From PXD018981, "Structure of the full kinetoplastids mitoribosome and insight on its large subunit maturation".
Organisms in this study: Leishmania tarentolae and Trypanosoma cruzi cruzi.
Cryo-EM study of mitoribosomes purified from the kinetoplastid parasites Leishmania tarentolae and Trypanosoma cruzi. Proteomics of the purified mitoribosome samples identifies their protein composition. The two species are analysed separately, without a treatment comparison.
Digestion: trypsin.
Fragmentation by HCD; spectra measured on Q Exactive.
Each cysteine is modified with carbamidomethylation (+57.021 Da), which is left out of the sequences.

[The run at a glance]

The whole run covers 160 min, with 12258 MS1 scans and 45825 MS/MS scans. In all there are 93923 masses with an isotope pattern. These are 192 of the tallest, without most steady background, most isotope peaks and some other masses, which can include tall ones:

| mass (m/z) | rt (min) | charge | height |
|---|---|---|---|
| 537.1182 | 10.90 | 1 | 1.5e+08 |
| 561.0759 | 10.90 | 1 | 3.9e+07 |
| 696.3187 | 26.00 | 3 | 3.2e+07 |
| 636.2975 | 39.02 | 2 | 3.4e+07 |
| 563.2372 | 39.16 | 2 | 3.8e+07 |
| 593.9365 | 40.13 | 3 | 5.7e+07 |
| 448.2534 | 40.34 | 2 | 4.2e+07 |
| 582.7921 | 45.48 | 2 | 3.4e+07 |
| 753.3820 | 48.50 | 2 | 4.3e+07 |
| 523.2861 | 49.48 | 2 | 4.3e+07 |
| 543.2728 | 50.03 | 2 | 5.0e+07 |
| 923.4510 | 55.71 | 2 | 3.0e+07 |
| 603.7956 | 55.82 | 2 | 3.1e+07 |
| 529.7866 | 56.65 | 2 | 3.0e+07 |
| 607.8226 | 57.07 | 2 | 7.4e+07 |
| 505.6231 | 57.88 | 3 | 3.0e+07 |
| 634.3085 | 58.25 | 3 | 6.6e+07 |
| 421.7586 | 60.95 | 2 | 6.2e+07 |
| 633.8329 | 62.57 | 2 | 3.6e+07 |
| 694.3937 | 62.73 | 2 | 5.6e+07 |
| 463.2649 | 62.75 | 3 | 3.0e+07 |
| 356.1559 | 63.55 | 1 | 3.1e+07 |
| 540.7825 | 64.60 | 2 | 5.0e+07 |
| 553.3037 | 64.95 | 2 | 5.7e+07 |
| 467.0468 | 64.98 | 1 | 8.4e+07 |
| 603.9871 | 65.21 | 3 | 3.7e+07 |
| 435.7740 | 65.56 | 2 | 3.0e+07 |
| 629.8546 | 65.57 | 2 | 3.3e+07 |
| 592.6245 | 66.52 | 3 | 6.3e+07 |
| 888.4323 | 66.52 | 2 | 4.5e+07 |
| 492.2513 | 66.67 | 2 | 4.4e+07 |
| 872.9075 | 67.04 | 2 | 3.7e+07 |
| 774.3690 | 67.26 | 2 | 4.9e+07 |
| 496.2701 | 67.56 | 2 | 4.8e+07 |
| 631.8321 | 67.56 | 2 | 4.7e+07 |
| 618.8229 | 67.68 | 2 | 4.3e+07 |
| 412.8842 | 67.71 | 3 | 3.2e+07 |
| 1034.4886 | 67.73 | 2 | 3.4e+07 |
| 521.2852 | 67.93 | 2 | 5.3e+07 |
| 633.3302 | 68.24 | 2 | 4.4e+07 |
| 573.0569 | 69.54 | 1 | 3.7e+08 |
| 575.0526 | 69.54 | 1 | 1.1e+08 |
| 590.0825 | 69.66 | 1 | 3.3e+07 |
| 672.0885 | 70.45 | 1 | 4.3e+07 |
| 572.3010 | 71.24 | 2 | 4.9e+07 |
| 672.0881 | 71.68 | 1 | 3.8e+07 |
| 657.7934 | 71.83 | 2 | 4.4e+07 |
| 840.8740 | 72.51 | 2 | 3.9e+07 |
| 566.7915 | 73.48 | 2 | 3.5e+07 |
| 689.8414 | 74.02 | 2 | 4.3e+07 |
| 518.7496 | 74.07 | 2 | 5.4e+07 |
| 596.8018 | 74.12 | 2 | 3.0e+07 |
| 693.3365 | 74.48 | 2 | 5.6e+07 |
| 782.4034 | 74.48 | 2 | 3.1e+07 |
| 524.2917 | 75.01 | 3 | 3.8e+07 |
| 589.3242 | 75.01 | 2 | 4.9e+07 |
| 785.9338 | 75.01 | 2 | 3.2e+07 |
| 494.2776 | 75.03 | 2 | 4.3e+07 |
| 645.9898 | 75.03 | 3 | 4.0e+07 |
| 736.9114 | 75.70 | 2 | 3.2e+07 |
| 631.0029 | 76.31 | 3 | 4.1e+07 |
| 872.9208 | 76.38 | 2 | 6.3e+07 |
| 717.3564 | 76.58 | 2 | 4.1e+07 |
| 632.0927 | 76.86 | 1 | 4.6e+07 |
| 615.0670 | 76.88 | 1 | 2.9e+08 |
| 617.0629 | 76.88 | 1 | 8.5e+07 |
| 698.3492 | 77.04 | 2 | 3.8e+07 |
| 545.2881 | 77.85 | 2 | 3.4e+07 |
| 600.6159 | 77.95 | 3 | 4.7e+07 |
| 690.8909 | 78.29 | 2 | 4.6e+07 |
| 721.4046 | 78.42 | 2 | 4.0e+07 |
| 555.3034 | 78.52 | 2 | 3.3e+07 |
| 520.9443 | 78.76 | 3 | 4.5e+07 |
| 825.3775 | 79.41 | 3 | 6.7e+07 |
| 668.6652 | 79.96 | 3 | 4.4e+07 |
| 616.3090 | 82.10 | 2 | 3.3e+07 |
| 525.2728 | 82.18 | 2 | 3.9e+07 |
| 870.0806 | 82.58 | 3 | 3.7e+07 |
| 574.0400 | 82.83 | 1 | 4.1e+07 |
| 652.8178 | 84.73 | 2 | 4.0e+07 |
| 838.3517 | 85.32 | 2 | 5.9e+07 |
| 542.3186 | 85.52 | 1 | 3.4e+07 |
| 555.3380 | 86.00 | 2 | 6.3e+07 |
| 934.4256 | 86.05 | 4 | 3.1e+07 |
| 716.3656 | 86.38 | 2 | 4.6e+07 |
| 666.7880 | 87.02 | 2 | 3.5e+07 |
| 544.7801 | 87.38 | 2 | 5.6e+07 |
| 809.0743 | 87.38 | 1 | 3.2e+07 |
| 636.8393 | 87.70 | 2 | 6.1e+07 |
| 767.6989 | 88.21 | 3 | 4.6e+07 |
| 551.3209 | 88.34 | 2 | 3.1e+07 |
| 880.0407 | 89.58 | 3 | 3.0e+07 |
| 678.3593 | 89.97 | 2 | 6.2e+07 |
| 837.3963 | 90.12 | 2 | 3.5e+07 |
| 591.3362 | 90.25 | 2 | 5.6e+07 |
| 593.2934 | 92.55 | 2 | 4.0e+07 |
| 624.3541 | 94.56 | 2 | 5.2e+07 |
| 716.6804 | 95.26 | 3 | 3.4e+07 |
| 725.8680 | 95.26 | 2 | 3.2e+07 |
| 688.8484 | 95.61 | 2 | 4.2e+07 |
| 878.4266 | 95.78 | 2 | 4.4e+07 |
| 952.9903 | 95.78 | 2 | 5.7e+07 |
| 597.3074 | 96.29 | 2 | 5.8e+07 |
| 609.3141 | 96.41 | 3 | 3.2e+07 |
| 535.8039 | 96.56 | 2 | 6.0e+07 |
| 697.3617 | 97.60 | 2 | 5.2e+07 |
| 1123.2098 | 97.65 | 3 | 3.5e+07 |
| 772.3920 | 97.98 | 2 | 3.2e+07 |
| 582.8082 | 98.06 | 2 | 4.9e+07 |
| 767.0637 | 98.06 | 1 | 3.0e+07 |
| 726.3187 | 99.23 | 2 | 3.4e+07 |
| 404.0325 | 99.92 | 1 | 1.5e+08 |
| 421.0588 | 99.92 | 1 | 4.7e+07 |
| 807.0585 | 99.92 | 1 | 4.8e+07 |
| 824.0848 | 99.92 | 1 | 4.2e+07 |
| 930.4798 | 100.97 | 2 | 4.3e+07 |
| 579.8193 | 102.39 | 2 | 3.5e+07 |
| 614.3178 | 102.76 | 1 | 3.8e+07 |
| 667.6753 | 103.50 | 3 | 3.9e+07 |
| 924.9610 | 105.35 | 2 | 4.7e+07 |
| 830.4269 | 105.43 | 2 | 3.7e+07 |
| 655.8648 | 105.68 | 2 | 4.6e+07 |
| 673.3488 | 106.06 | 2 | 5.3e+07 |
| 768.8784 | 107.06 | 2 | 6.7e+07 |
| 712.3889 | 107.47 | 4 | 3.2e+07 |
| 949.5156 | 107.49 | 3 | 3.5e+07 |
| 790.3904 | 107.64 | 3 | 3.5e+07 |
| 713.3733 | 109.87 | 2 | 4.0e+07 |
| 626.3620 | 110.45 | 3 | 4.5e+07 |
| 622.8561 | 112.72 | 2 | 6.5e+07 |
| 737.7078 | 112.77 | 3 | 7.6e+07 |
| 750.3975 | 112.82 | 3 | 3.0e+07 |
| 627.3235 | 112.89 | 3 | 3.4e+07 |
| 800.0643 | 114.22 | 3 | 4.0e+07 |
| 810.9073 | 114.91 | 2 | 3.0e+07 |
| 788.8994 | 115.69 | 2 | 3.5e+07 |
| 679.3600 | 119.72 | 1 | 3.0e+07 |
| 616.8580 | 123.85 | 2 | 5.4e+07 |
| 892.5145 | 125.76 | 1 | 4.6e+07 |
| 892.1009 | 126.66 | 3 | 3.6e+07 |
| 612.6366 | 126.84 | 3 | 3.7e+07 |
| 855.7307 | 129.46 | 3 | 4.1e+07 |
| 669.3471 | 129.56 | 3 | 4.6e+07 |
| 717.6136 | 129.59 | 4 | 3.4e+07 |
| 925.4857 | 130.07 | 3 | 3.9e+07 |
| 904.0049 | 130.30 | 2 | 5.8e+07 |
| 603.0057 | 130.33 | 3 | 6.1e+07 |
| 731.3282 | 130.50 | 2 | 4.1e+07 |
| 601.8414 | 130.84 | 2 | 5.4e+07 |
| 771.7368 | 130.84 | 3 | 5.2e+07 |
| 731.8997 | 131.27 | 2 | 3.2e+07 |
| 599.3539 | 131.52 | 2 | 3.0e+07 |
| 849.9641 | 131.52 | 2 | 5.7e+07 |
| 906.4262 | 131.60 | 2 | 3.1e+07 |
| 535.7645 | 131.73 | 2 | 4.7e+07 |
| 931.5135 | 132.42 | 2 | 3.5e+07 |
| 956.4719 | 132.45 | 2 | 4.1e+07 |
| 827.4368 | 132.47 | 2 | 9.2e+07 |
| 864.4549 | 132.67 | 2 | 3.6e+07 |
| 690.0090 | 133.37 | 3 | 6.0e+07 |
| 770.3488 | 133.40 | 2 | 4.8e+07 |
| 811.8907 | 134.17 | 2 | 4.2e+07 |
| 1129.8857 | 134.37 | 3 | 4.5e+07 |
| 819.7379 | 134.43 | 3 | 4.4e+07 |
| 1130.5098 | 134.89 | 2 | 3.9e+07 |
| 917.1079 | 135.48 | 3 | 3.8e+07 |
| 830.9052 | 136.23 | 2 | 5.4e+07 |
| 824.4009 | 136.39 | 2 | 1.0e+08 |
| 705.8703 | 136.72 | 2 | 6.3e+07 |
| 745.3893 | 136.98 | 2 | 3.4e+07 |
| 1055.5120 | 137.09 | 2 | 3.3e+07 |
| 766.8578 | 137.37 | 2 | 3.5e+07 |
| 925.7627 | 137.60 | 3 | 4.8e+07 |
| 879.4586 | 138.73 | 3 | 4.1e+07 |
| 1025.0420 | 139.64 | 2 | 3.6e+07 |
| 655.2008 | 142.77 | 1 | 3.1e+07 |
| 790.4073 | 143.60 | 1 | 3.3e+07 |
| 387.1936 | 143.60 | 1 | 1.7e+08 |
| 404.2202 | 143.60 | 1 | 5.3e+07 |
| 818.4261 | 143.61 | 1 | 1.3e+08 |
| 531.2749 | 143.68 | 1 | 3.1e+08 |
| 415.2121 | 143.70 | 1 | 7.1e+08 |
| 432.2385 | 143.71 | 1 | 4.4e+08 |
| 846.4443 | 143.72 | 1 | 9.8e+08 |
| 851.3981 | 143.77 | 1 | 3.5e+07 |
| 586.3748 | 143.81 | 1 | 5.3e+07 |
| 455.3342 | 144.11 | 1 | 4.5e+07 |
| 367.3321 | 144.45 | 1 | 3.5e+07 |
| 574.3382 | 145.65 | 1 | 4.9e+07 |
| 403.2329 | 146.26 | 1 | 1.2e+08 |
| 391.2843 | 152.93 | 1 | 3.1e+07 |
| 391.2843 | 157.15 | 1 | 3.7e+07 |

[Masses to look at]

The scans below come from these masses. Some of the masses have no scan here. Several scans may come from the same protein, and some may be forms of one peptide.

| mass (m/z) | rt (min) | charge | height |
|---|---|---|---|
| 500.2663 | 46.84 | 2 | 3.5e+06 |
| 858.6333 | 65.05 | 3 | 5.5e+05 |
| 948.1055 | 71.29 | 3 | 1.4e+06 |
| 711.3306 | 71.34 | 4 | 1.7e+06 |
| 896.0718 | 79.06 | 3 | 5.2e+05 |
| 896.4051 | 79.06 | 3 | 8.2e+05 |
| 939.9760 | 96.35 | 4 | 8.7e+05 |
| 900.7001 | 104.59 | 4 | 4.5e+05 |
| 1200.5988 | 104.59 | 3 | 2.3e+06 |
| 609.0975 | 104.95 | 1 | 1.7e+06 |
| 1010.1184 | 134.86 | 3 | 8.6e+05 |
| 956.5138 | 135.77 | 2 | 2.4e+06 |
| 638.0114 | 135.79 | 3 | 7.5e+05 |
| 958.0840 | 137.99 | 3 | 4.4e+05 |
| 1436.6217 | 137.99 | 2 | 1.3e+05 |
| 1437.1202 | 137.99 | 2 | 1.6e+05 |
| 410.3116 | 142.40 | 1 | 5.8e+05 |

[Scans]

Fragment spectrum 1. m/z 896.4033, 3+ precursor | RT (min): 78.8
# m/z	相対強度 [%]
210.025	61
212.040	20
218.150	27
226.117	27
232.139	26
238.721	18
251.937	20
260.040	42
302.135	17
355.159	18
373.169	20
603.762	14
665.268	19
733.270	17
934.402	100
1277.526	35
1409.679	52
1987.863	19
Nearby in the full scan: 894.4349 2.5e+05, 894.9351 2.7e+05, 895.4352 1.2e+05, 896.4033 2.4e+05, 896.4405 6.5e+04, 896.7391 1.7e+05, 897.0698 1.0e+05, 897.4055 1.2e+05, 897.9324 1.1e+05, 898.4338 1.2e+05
Likeliest peptide: ATAETAAGGYCHSPPPALPTATGCDGR selected as M+1
Assignment confidence: 60%
Lower-ranked matches: -
Protein: EngB-type G domain-containing protein (LtaPh_2206751, A0A640KFP8), if the peptide is right
Fragment matches: y9 at 934.402, y14 at 1409.679, b13 at 1277.526, b3-18 at 226.117, y2 at 232.139, b4 at 373.169, y6 at 665.268, b4-18 at 355.159, int. TAE at 302.135

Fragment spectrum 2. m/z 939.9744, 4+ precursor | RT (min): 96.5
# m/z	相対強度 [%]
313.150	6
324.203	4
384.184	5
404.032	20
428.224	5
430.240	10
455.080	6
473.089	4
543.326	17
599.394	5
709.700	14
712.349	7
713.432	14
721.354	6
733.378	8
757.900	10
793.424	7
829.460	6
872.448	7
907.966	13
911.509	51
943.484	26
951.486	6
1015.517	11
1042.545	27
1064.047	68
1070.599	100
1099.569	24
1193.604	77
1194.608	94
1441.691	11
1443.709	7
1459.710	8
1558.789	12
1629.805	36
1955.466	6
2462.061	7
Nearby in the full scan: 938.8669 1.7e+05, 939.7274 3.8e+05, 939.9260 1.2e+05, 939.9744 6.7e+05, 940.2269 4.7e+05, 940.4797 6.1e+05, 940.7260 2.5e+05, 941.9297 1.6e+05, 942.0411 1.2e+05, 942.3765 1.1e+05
Likeliest peptide: RSSVIGLDDVGTDGSVAPGASASAAPSSSVRPPSTGTVSR selected as M+1
Assignment confidence: 90%
Lower-ranked matches: -
Protein: EngB-type G domain-containing protein (LtaPh_2206751, A0A640KFP8)
Fragment matches: b39(3+) at 1194.608, y23(2+) at 1064.047, b17 at 1629.805, b10 at 1042.545, b9 at 943.484, b11 at 1099.569, b5 at 543.326, y23(3+) at 709.700, b7 at 713.432, y19(2+) at 907.966, b16 at 1558.789, b15-18 at 1441.691, y22(2+) at 1015.517, y15(2+) at 757.900, b4 at 430.240, y24(3+) at 733.378, b15 at 1459.710, y16(2+) at 793.424, y18(2+) at 872.448, y20(2+) at 951.486, b15-18(2+) at 721.354, int. PGAS at 313.150

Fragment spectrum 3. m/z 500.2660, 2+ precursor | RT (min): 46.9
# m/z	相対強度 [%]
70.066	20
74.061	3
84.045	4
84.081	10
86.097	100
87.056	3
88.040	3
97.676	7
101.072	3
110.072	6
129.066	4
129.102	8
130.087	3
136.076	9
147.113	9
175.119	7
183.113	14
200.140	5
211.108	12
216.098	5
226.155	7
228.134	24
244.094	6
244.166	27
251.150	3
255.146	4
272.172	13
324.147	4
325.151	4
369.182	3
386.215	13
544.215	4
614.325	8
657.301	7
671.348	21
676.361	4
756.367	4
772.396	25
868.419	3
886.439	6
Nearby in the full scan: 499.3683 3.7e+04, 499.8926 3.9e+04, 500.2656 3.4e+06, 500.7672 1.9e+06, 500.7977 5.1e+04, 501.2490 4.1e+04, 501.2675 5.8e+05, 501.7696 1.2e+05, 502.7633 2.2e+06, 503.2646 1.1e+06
Likeliest peptide: LNTGLDNPR
Assignment confidence: 99%
Lower-ranked matches: -
Protein: EngB-type G domain-containing protein (LtaPh_2206751, A0A640KFP8)
Fragment matches: imm L/I at 86.097, y7 at 772.396, b2 at 228.134, y6 at 671.348, imm P at 70.066, y3 at 386.215, y2 at 272.172, b2-17 at 211.108, y1 at 175.119, y8 at 886.439, int. NT at 216.098, a2 at 200.140, y2-17 at 255.146, imm T at 74.061, imm N at 87.056, imm D at 88.040
Probable second peptide in the scan: AGDYHLVPK/2 at m/z 500.27, with b2 at 129.066, y1 at 147.113, b3 at 244.094, y2 at 244.166, b5 at 544.215, b6 at 657.301, b7 at 756.367

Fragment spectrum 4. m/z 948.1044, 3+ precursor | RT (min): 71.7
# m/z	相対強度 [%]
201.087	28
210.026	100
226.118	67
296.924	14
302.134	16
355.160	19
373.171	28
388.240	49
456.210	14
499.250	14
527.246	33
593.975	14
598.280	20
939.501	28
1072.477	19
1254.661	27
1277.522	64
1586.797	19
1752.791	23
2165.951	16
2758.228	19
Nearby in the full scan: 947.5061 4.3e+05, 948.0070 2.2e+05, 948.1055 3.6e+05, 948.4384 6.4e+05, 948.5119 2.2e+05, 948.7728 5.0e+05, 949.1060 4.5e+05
Likeliest peptide: ATAETAAGGYCHSPPPALPTATGCDGRR
Assignment confidence: 60%
Lower-ranked matches: -
Protein: EngB-type G domain-containing protein (LtaPh_2206751, A0A640KFP8), if the peptide is right
Fragment matches: b3-18 at 226.118, b13 at 1277.522, y3 at 388.240, b6-18 at 527.246, int. AE at 201.087, b4 at 373.171, b18 at 1752.791, b7-18 at 598.280, b4-18 at 355.160, y10-18 at 1072.477, int. TAE at 302.134, b5-18 at 456.210

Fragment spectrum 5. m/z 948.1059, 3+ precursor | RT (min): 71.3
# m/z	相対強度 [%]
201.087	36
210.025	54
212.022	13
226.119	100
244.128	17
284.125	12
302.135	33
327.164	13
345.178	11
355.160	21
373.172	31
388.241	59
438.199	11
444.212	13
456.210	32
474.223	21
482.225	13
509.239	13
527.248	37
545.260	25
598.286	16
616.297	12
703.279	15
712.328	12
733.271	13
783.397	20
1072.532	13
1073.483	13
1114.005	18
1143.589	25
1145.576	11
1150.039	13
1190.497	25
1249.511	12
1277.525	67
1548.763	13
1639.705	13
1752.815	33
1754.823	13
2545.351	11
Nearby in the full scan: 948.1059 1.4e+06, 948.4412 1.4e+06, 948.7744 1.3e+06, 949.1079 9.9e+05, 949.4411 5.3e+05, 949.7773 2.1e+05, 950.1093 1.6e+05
Likeliest peptide: ATAETAAGGYCHSPPPALPTATGCDGRR
Assignment confidence: 90%
Lower-ranked matches: -
Protein: EngB-type G domain-containing protein (LtaPh_2206751, A0A640KFP8)
Fragment matches: b3-18 at 226.119, b13 at 1277.525, y3 at 388.241, b6-18 at 527.248, int. AE at 201.087, int. TAE at 302.135, b18 at 1752.815, b5-18 at 456.210, b4 at 373.172, b12 at 1190.497, b6 at 545.260, b4-18 at 355.160, b5 at 474.223, y15(2+) at 783.397, y21(2+) at 1114.005, b3 at 244.128, b7-18 at 598.286, b17 at 1639.705, y15-17 at 1548.763, y10-17 at 1073.483, int. TAE-18 at 284.125, b7 at 616.297, b9-18 at 712.328, y8-17(2+) at 438.199, a4 at 345.178

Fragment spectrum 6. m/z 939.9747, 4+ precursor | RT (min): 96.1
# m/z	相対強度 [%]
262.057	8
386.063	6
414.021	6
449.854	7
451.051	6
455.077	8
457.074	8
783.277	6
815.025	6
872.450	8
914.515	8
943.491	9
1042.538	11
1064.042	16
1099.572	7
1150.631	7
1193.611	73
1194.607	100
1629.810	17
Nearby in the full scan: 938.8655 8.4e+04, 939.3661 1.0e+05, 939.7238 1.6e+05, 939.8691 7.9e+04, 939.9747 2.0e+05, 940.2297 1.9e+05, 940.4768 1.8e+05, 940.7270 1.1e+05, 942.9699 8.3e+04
Likeliest peptide: RSSVIGLDDVGTDGSVAPGASASAAPSSSVRPPSTGTVSR selected as M+1
Assignment confidence: 60%
Lower-ranked matches: -
Protein: EngB-type G domain-containing protein (LtaPh_2206751, A0A640KFP8), if the peptide is right
Fragment matches: b39(3+) at 1194.607, b17 at 1629.810, y23(2+) at 1064.042, b10 at 1042.538, b9 at 943.491, y18(2+) at 872.450, b11 at 1099.572

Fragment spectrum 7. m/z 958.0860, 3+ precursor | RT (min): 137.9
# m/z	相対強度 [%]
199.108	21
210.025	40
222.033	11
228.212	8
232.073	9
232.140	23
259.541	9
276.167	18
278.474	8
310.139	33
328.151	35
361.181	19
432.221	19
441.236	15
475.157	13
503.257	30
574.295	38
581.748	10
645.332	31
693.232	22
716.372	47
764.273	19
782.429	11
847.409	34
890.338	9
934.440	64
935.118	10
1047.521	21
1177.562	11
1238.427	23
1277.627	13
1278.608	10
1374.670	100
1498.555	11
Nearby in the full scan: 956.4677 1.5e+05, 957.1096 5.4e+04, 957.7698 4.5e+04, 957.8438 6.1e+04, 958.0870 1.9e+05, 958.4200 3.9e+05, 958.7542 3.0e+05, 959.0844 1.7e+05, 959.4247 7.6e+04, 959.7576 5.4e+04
Likeliest peptide: CASDMGAAGCAADLFPTELSMAAAAAEGR
Assignment confidence: 99%
Lower-ranked matches: -
Protein: EngB-type G domain-containing protein (LtaPh_2206751, A0A640KFP8)
Fragment matches: y14 at 1374.670, y10 at 934.440, y8 at 716.372, y6 at 574.295, int. PTE at 328.151, y9 at 847.409, int. PTE-18 at 310.139, y7 at 645.332, y5 at 503.257, y2 at 232.140, b13 at 1238.427, b7 at 693.232, int. PT at 199.108, y11 at 1047.521, y3 at 361.181, y4 at 432.221, b8 at 764.273, int. PTEL at 441.236, y13 at 1277.627, b2 at 232.073

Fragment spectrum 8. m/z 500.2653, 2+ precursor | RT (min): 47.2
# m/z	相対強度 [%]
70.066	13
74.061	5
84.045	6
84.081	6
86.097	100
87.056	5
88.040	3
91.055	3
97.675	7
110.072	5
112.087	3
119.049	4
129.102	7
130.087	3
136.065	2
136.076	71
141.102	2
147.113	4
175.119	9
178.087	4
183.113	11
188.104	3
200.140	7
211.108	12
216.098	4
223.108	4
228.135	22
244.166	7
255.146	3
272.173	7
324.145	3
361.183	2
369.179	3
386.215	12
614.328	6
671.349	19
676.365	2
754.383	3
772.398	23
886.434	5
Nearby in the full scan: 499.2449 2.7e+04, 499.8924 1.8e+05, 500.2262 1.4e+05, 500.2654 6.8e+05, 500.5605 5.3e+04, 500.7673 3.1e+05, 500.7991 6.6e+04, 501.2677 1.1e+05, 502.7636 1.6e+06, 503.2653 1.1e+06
Same precursor as scan 3 and at about the same time. Recurring here: that scan's b2, y1, y2, y3, y6, y7 and y8.
Likeliest peptide: LNTGLDNPR
Assignment confidence: 99%
Lower-ranked matches: -
Protein: EngB-type G domain-containing protein (LtaPh_2206751, A0A640KFP8)
Fragment matches: imm L/I at 86.097, y7 at 772.398, b2 at 228.135, y6 at 671.349, imm P at 70.066, y3 at 386.215, b2-17 at 211.108, y1 at 175.119, a2 at 200.140, y2 at 272.173, y5 at 614.328, y8 at 886.434, imm N at 87.056, imm T at 74.061, int. NT at 216.098, b4-17 at 369.179, int. NT-28 at 188.104, imm D at 88.040, y7-18 at 754.383, y2-17 at 255.146, imm R-17 at 112.087

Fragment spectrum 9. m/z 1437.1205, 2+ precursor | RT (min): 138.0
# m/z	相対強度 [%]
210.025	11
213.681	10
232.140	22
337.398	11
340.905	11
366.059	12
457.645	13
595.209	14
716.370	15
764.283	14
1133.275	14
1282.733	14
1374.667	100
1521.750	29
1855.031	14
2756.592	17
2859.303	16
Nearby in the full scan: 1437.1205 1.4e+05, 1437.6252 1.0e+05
Likeliest peptide: CASDMGAAGCAADLFPTELSMAAAAAEGR selected as M+1
Assignment confidence: 60%
Lower-ranked matches: -
Protein: EngB-type G domain-containing protein (LtaPh_2206751, A0A640KFP8), if the peptide is right
Fragment matches: y14 at 1374.667, y15 at 1521.750, y2 at 232.140, y8 at 716.370, b8 at 764.283

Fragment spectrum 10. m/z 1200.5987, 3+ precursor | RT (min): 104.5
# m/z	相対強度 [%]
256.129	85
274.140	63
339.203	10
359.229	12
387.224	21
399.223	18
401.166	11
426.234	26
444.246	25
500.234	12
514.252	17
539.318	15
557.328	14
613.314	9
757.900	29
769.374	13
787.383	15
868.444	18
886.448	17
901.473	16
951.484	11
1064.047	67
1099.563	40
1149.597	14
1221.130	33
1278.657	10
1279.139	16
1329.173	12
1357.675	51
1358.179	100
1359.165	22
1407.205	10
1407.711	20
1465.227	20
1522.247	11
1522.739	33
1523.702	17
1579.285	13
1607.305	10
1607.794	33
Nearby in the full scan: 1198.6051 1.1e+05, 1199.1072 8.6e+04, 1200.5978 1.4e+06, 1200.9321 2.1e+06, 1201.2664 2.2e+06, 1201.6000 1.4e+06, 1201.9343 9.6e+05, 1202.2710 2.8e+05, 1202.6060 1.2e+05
Likeliest peptide: SSVIGLDDVGTDGSVAPGASASAAPSSSVRPPSTGTVSR
Assignment confidence: 90%
Lower-ranked matches: -
Protein: EngB-type G domain-containing protein (LtaPh_2206751, A0A640KFP8)
Fragment matches: y30(2+)+i at 1358.179, b3-18 at 256.129, y23(2+) at 1064.047, b3 at 274.140, y30(2+) at 1357.675, y24(2+) at 1099.563, y33(2+)+i at 1522.739, y35(2+)+i at 1607.794, y27(2+) at 1221.130, y15(2+) at 757.900, b5-18 at 426.234, b5 at 444.246, b4 at 387.224, y31(2+)+i at 1407.711, int. IGLD at 399.223, b9-18 at 868.444, b9 at 886.448, y9 at 901.473, b8 at 787.383, b6-18 at 539.318, b6 at 557.328, b8-18 at 769.374, a4 at 359.229, y29(2+) at 1329.173, y33(2+) at 1522.247, int. GLDD at 401.166, y20(2+) at 951.484, y31(2+) at 1407.205, y35(2+) at 1607.305

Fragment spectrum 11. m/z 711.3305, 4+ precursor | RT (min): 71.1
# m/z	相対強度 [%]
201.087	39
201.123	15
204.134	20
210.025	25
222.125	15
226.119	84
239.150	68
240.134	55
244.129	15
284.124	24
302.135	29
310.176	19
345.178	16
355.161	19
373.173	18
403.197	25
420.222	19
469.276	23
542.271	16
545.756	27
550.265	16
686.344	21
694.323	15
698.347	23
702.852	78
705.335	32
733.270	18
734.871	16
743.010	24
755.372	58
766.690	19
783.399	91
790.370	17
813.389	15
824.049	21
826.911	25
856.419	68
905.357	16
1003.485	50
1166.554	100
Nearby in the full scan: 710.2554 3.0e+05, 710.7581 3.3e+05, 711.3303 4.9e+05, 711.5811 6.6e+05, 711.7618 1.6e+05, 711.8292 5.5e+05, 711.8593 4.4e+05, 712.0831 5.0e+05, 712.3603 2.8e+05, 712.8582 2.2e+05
Same neutral mass as scan 5, at another charge and at about the same time. The peaks in common include that scan's b3, b4 and y15(2+).
Likeliest peptide: ATAETAAGGYCHSPPPALPTATGCDGRR
Assignment confidence: 90%
Lower-ranked matches: -
Protein: EngB-type G domain-containing protein (LtaPh_2206751, A0A640KFP8)
Fragment matches: y15(2+) at 783.399, b3-18 at 226.119, int. TAE at 302.135, y10(2+) at 545.756, y16(2+) at 826.911, y21(3+) at 743.010, int. TAE-18 at 284.124, y13(2+) at 686.344, y24(3+) at 824.049, b4-18 at 355.161, y22(3+) at 766.690, b4 at 373.173, y23(3+) at 790.370, a4 at 345.178, y14(2+) at 734.871, b3 at 244.129
Probable second peptide in the scan: QKYFTGPQYYK/2 at m/z 711.86, with y2 at 310.176, b3 at 420.222, y5 at 698.347, y6 at 755.372, y7 at 856.419, y8 at 1003.485, y9 at 1166.554

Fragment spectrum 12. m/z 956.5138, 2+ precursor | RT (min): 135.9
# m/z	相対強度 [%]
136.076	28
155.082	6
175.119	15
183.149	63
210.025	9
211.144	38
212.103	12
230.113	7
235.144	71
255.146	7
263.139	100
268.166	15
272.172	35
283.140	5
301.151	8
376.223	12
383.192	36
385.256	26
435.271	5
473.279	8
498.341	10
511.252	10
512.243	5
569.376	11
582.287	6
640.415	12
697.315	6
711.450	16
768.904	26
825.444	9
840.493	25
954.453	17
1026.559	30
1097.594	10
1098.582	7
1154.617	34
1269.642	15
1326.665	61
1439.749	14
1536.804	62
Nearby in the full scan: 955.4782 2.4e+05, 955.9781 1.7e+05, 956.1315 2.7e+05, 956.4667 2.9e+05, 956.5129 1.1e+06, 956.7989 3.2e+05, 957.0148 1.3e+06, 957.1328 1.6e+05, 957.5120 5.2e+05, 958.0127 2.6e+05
Likeliest peptide: YVLPLGDGAADEAAALLPR
Assignment confidence: 99%
Lower-ranked matches: -
Protein: EngB-type G domain-containing protein (LtaPh_2206751, A0A640KFP8)
Fragment matches: b2 at 263.139, a2 at 235.144, int. LP-28 at 183.149, y16 at 1536.804, y14 at 1326.665, int. LP at 211.144, int. PLGD at 383.192, y2 at 272.172, y12 at 1154.617, y10 at 1026.559, imm Y at 136.076, y16(2+) at 768.904, y3 at 385.256, y8 at 840.493, y7 at 711.450, int. PLG at 268.166, y1 at 175.119, y13 at 1269.642, y15 at 1439.749, b3 at 376.223, y6 at 640.415, y5 at 569.376, y4 at 498.341, int. PLGDGA at 511.252, y11 at 1097.594, y17(2+) at 825.444, b4 at 473.279, y2-17 at 255.146
Probable second peptide in the scan: ATGAATEAPLEGDMAGKDLIPFCDFLR/3 at m/z 956.13, with b3 at 230.113, b4 at 301.151, y3 at 435.271, y7 at 954.453

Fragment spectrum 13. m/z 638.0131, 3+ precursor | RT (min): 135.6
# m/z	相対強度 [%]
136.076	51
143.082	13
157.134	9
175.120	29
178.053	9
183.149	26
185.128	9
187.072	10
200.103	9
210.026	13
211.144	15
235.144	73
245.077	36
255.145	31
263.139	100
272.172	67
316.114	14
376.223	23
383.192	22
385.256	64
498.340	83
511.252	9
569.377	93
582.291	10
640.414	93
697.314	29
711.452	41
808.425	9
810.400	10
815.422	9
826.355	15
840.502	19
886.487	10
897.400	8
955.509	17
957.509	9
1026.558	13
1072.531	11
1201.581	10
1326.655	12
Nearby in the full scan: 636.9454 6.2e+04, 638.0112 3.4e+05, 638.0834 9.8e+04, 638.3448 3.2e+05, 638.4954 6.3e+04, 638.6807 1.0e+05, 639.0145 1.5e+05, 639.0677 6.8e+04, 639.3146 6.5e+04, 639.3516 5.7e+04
Same neutral mass as scan 12, in a different charge state and at about the same time. Recurring here: scan 12's y3, y4, y5, y6, y7, y8, y10 and y14.
Likeliest peptide: YVLPLGDGAADEAAALLPR
Assignment confidence: 99%
Lower-ranked matches: -
Protein: EngB-type G domain-containing protein (LtaPh_2206751, A0A640KFP8)
Fragment matches: b2 at 263.139, y5 at 569.377, y6 at 640.414, y4 at 498.340, a2 at 235.144, y2 at 272.172, y3 at 385.256, imm Y at 136.076, y7 at 711.452, int. DE at 245.077, y2-17 at 255.145, y1 at 175.120, int. LP-28 at 183.149, b3 at 376.223, int. PLGD at 383.192, y8 at 840.502, int. LP at 211.144, int. ADE at 316.114, int. AA at 143.082, y10 at 1026.558, y14 at 1326.655, b11 at 1072.531, int. AD at 187.072, b12 at 1201.581, int. GAA at 200.103, b10 at 957.509, int. PLGDGA at 511.252, int. AL-28 at 157.134, int. AL at 185.128

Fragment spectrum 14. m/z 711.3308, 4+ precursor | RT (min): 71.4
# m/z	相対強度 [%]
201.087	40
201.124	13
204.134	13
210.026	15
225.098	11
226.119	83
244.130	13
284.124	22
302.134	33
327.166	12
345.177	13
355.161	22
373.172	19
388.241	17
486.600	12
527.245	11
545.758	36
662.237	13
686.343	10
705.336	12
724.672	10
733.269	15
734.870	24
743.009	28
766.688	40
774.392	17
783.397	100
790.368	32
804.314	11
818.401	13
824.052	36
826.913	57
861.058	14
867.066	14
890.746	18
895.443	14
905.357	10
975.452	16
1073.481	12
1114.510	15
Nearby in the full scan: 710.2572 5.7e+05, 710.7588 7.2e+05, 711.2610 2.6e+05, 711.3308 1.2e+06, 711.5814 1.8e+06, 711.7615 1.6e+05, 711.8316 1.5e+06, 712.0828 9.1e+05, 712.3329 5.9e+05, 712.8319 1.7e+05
The same precursor as scan 11 and at about the same time. The peaks in common include that scan's y13(2+), y14(2+), y15(2+), y16(2+), y21(3+), y22(3+), y23(3+) and y24(3+).
Likeliest peptide: ATAETAAGGYCHSPPPALPTATGCDGRR
Assignment confidence: 99%
Lower-ranked matches: -
Protein: EngB-type G domain-containing protein (LtaPh_2206751, A0A640KFP8)
Fragment matches: y15(2+) at 783.397, b3-18 at 226.119, y16(2+) at 826.913, int. AE at 201.087, y22(3+) at 766.688, y10(2+) at 545.758, y24(3+) at 824.052, int. TAE at 302.134, y23(3+) at 790.368, y21(3+) at 743.009, y14(2+) at 734.870, b4-18 at 355.161, int. TAE-18 at 284.124, b4 at 373.172, y26(3+) at 890.746, y15-18(2+) at 774.392, y3 at 388.241, y18(2+) at 975.452, y25(3+) at 867.066, y17(2+) at 895.443, a4 at 345.177, b3 at 244.130, y16-17(2+) at 818.401, y10-17 at 1073.481, int. HS at 225.098, b6-18 at 527.245, y13(2+) at 686.343

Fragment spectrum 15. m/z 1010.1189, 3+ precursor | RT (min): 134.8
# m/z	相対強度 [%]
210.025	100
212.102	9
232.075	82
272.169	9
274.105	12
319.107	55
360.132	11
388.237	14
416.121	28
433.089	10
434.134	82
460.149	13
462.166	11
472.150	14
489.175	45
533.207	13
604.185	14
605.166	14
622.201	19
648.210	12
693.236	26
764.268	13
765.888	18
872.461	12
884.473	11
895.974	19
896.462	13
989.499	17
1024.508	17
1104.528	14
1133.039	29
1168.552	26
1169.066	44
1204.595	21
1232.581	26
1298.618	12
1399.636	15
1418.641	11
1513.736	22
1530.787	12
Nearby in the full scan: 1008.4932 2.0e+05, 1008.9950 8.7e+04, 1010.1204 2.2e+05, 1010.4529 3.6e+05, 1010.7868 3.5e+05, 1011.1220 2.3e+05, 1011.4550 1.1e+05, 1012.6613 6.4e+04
Compared with scan 7, this peptide measures about 156.10 Da heavier. The peaks in common include that scan's b2, b7 and b8. Shifted by that mass: that scan's y2 to 388.237 (y3 here), y8 to 872.461 (y9 here), y14 to 1530.787 (y15 here).
Likeliest peptide: CASDMGAAGCAADLFPTELSMAAAAAEGRR
Assignment confidence: 90%
Lower-ranked matches: -
Protein: EngB-type G domain-containing protein (LtaPh_2206751, A0A640KFP8)
Fragment matches: b4 at 434.134, b2 at 232.075, b3 at 319.107, y22(2+) at 1133.039, b4-18 at 416.121, y23(2+) at 1168.552, b7 at 693.236, y25(2+) at 1232.581, y15-17 at 1513.736, b6 at 622.201, y17(2+) at 895.974, y15(2+) at 765.888, y20(2+) at 1024.508, b6-18 at 604.185, y21(2+) at 1104.528, y3 at 388.237, b8 at 764.268, y9 at 872.461, int. ASD at 274.105, y15 at 1530.787, int. AAGC at 360.132

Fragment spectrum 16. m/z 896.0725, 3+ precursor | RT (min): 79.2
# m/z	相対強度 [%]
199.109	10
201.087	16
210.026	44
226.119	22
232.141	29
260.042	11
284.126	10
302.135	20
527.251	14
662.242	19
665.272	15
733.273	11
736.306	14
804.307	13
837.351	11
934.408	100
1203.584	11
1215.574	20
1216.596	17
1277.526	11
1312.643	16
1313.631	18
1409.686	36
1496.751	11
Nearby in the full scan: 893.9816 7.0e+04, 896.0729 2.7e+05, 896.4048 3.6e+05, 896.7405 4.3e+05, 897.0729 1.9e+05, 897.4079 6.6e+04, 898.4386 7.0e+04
Likeliest peptide: ATAETAAGGYCHSPPPALPTATGCDGR
Assignment confidence: 90%
Lower-ranked matches: -
Protein: EngB-type G domain-containing protein (LtaPh_2206751, A0A640KFP8)
Fragment matches: y9 at 934.408, y14 at 1409.686, y2 at 232.141, b3-18 at 226.119, y12 at 1215.574, int. TAE at 302.135, int. AE at 201.087, y13 at 1312.643, y6 at 665.272, b6-18 at 527.251, y7 at 736.306, y8 at 837.351, b13 at 1277.526, int. PT at 199.109, int. TAE-18 at 284.126

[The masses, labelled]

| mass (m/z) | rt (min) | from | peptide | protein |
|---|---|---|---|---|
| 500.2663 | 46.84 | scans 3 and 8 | LNTGLDNPR | EngB-type G domain-containing protein (A0A640KFP8) |
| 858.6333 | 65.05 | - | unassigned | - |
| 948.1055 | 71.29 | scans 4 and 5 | ATAETAAGGYCHSPPPALPTATGCDGRR | EngB-type G domain-containing protein (A0A640KFP8) |
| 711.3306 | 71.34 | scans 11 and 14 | ATAETAAGGYCHSPPPALPTATGCDGRR | EngB-type G domain-containing protein (A0A640KFP8) |
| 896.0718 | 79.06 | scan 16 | ATAETAAGGYCHSPPPALPTATGCDGR | EngB-type G domain-containing protein (A0A640KFP8) |
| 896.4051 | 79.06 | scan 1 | ATAETAAGGYCHSPPPALPTATGCDGR selected as M+1 (uncertain) | EngB-type G domain-containing protein (A0A640KFP8), if the peptide is right |
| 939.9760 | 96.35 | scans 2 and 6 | RSSVIGLDDVGTDGSVAPGASASAAPSSSVRPPSTGTVSR selected as M+1 | EngB-type G domain-containing protein (A0A640KFP8) |
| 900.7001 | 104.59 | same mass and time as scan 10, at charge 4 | SSVIGLDDVGTDGSVAPGASASAAPSSSVRPPSTGTVSR | EngB-type G domain-containing protein (A0A640KFP8) |
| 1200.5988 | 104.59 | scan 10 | SSVIGLDDVGTDGSVAPGASASAAPSSSVRPPSTGTVSR | EngB-type G domain-containing protein (A0A640KFP8) |
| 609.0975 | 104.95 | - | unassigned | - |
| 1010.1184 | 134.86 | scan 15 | CASDMGAAGCAADLFPTELSMAAAAAEGRR | EngB-type G domain-containing protein (A0A640KFP8) |
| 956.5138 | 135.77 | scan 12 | YVLPLGDGAADEAAALLPR | EngB-type G domain-containing protein (A0A640KFP8) |
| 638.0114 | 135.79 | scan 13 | YVLPLGDGAADEAAALLPR | EngB-type G domain-containing protein (A0A640KFP8) |
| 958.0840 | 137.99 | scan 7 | CASDMGAAGCAADLFPTELSMAAAAAEGR | EngB-type G domain-containing protein (A0A640KFP8) |
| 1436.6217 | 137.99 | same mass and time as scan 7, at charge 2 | CASDMGAAGCAADLFPTELSMAAAAAEGR | EngB-type G domain-containing protein (A0A640KFP8) |
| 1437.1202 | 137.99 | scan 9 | CASDMGAAGCAADLFPTELSMAAAAAEGR selected as M+1 (uncertain) | EngB-type G domain-containing protein (A0A640KFP8), if the peptide is right |
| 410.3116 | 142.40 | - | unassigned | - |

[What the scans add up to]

- Scans 2, 3, 5, 7, 8, 10, 11, 12, 13, 14, 15 and 16: 8 peptides of EngB-type G domain-containing protein (LtaPh_2206751, A0A640KFP8). These scans cover residues 734-782, 836-844 and 887-953 of its 1155 residues. Scans 1, 4, 6 and 9 may belong here too.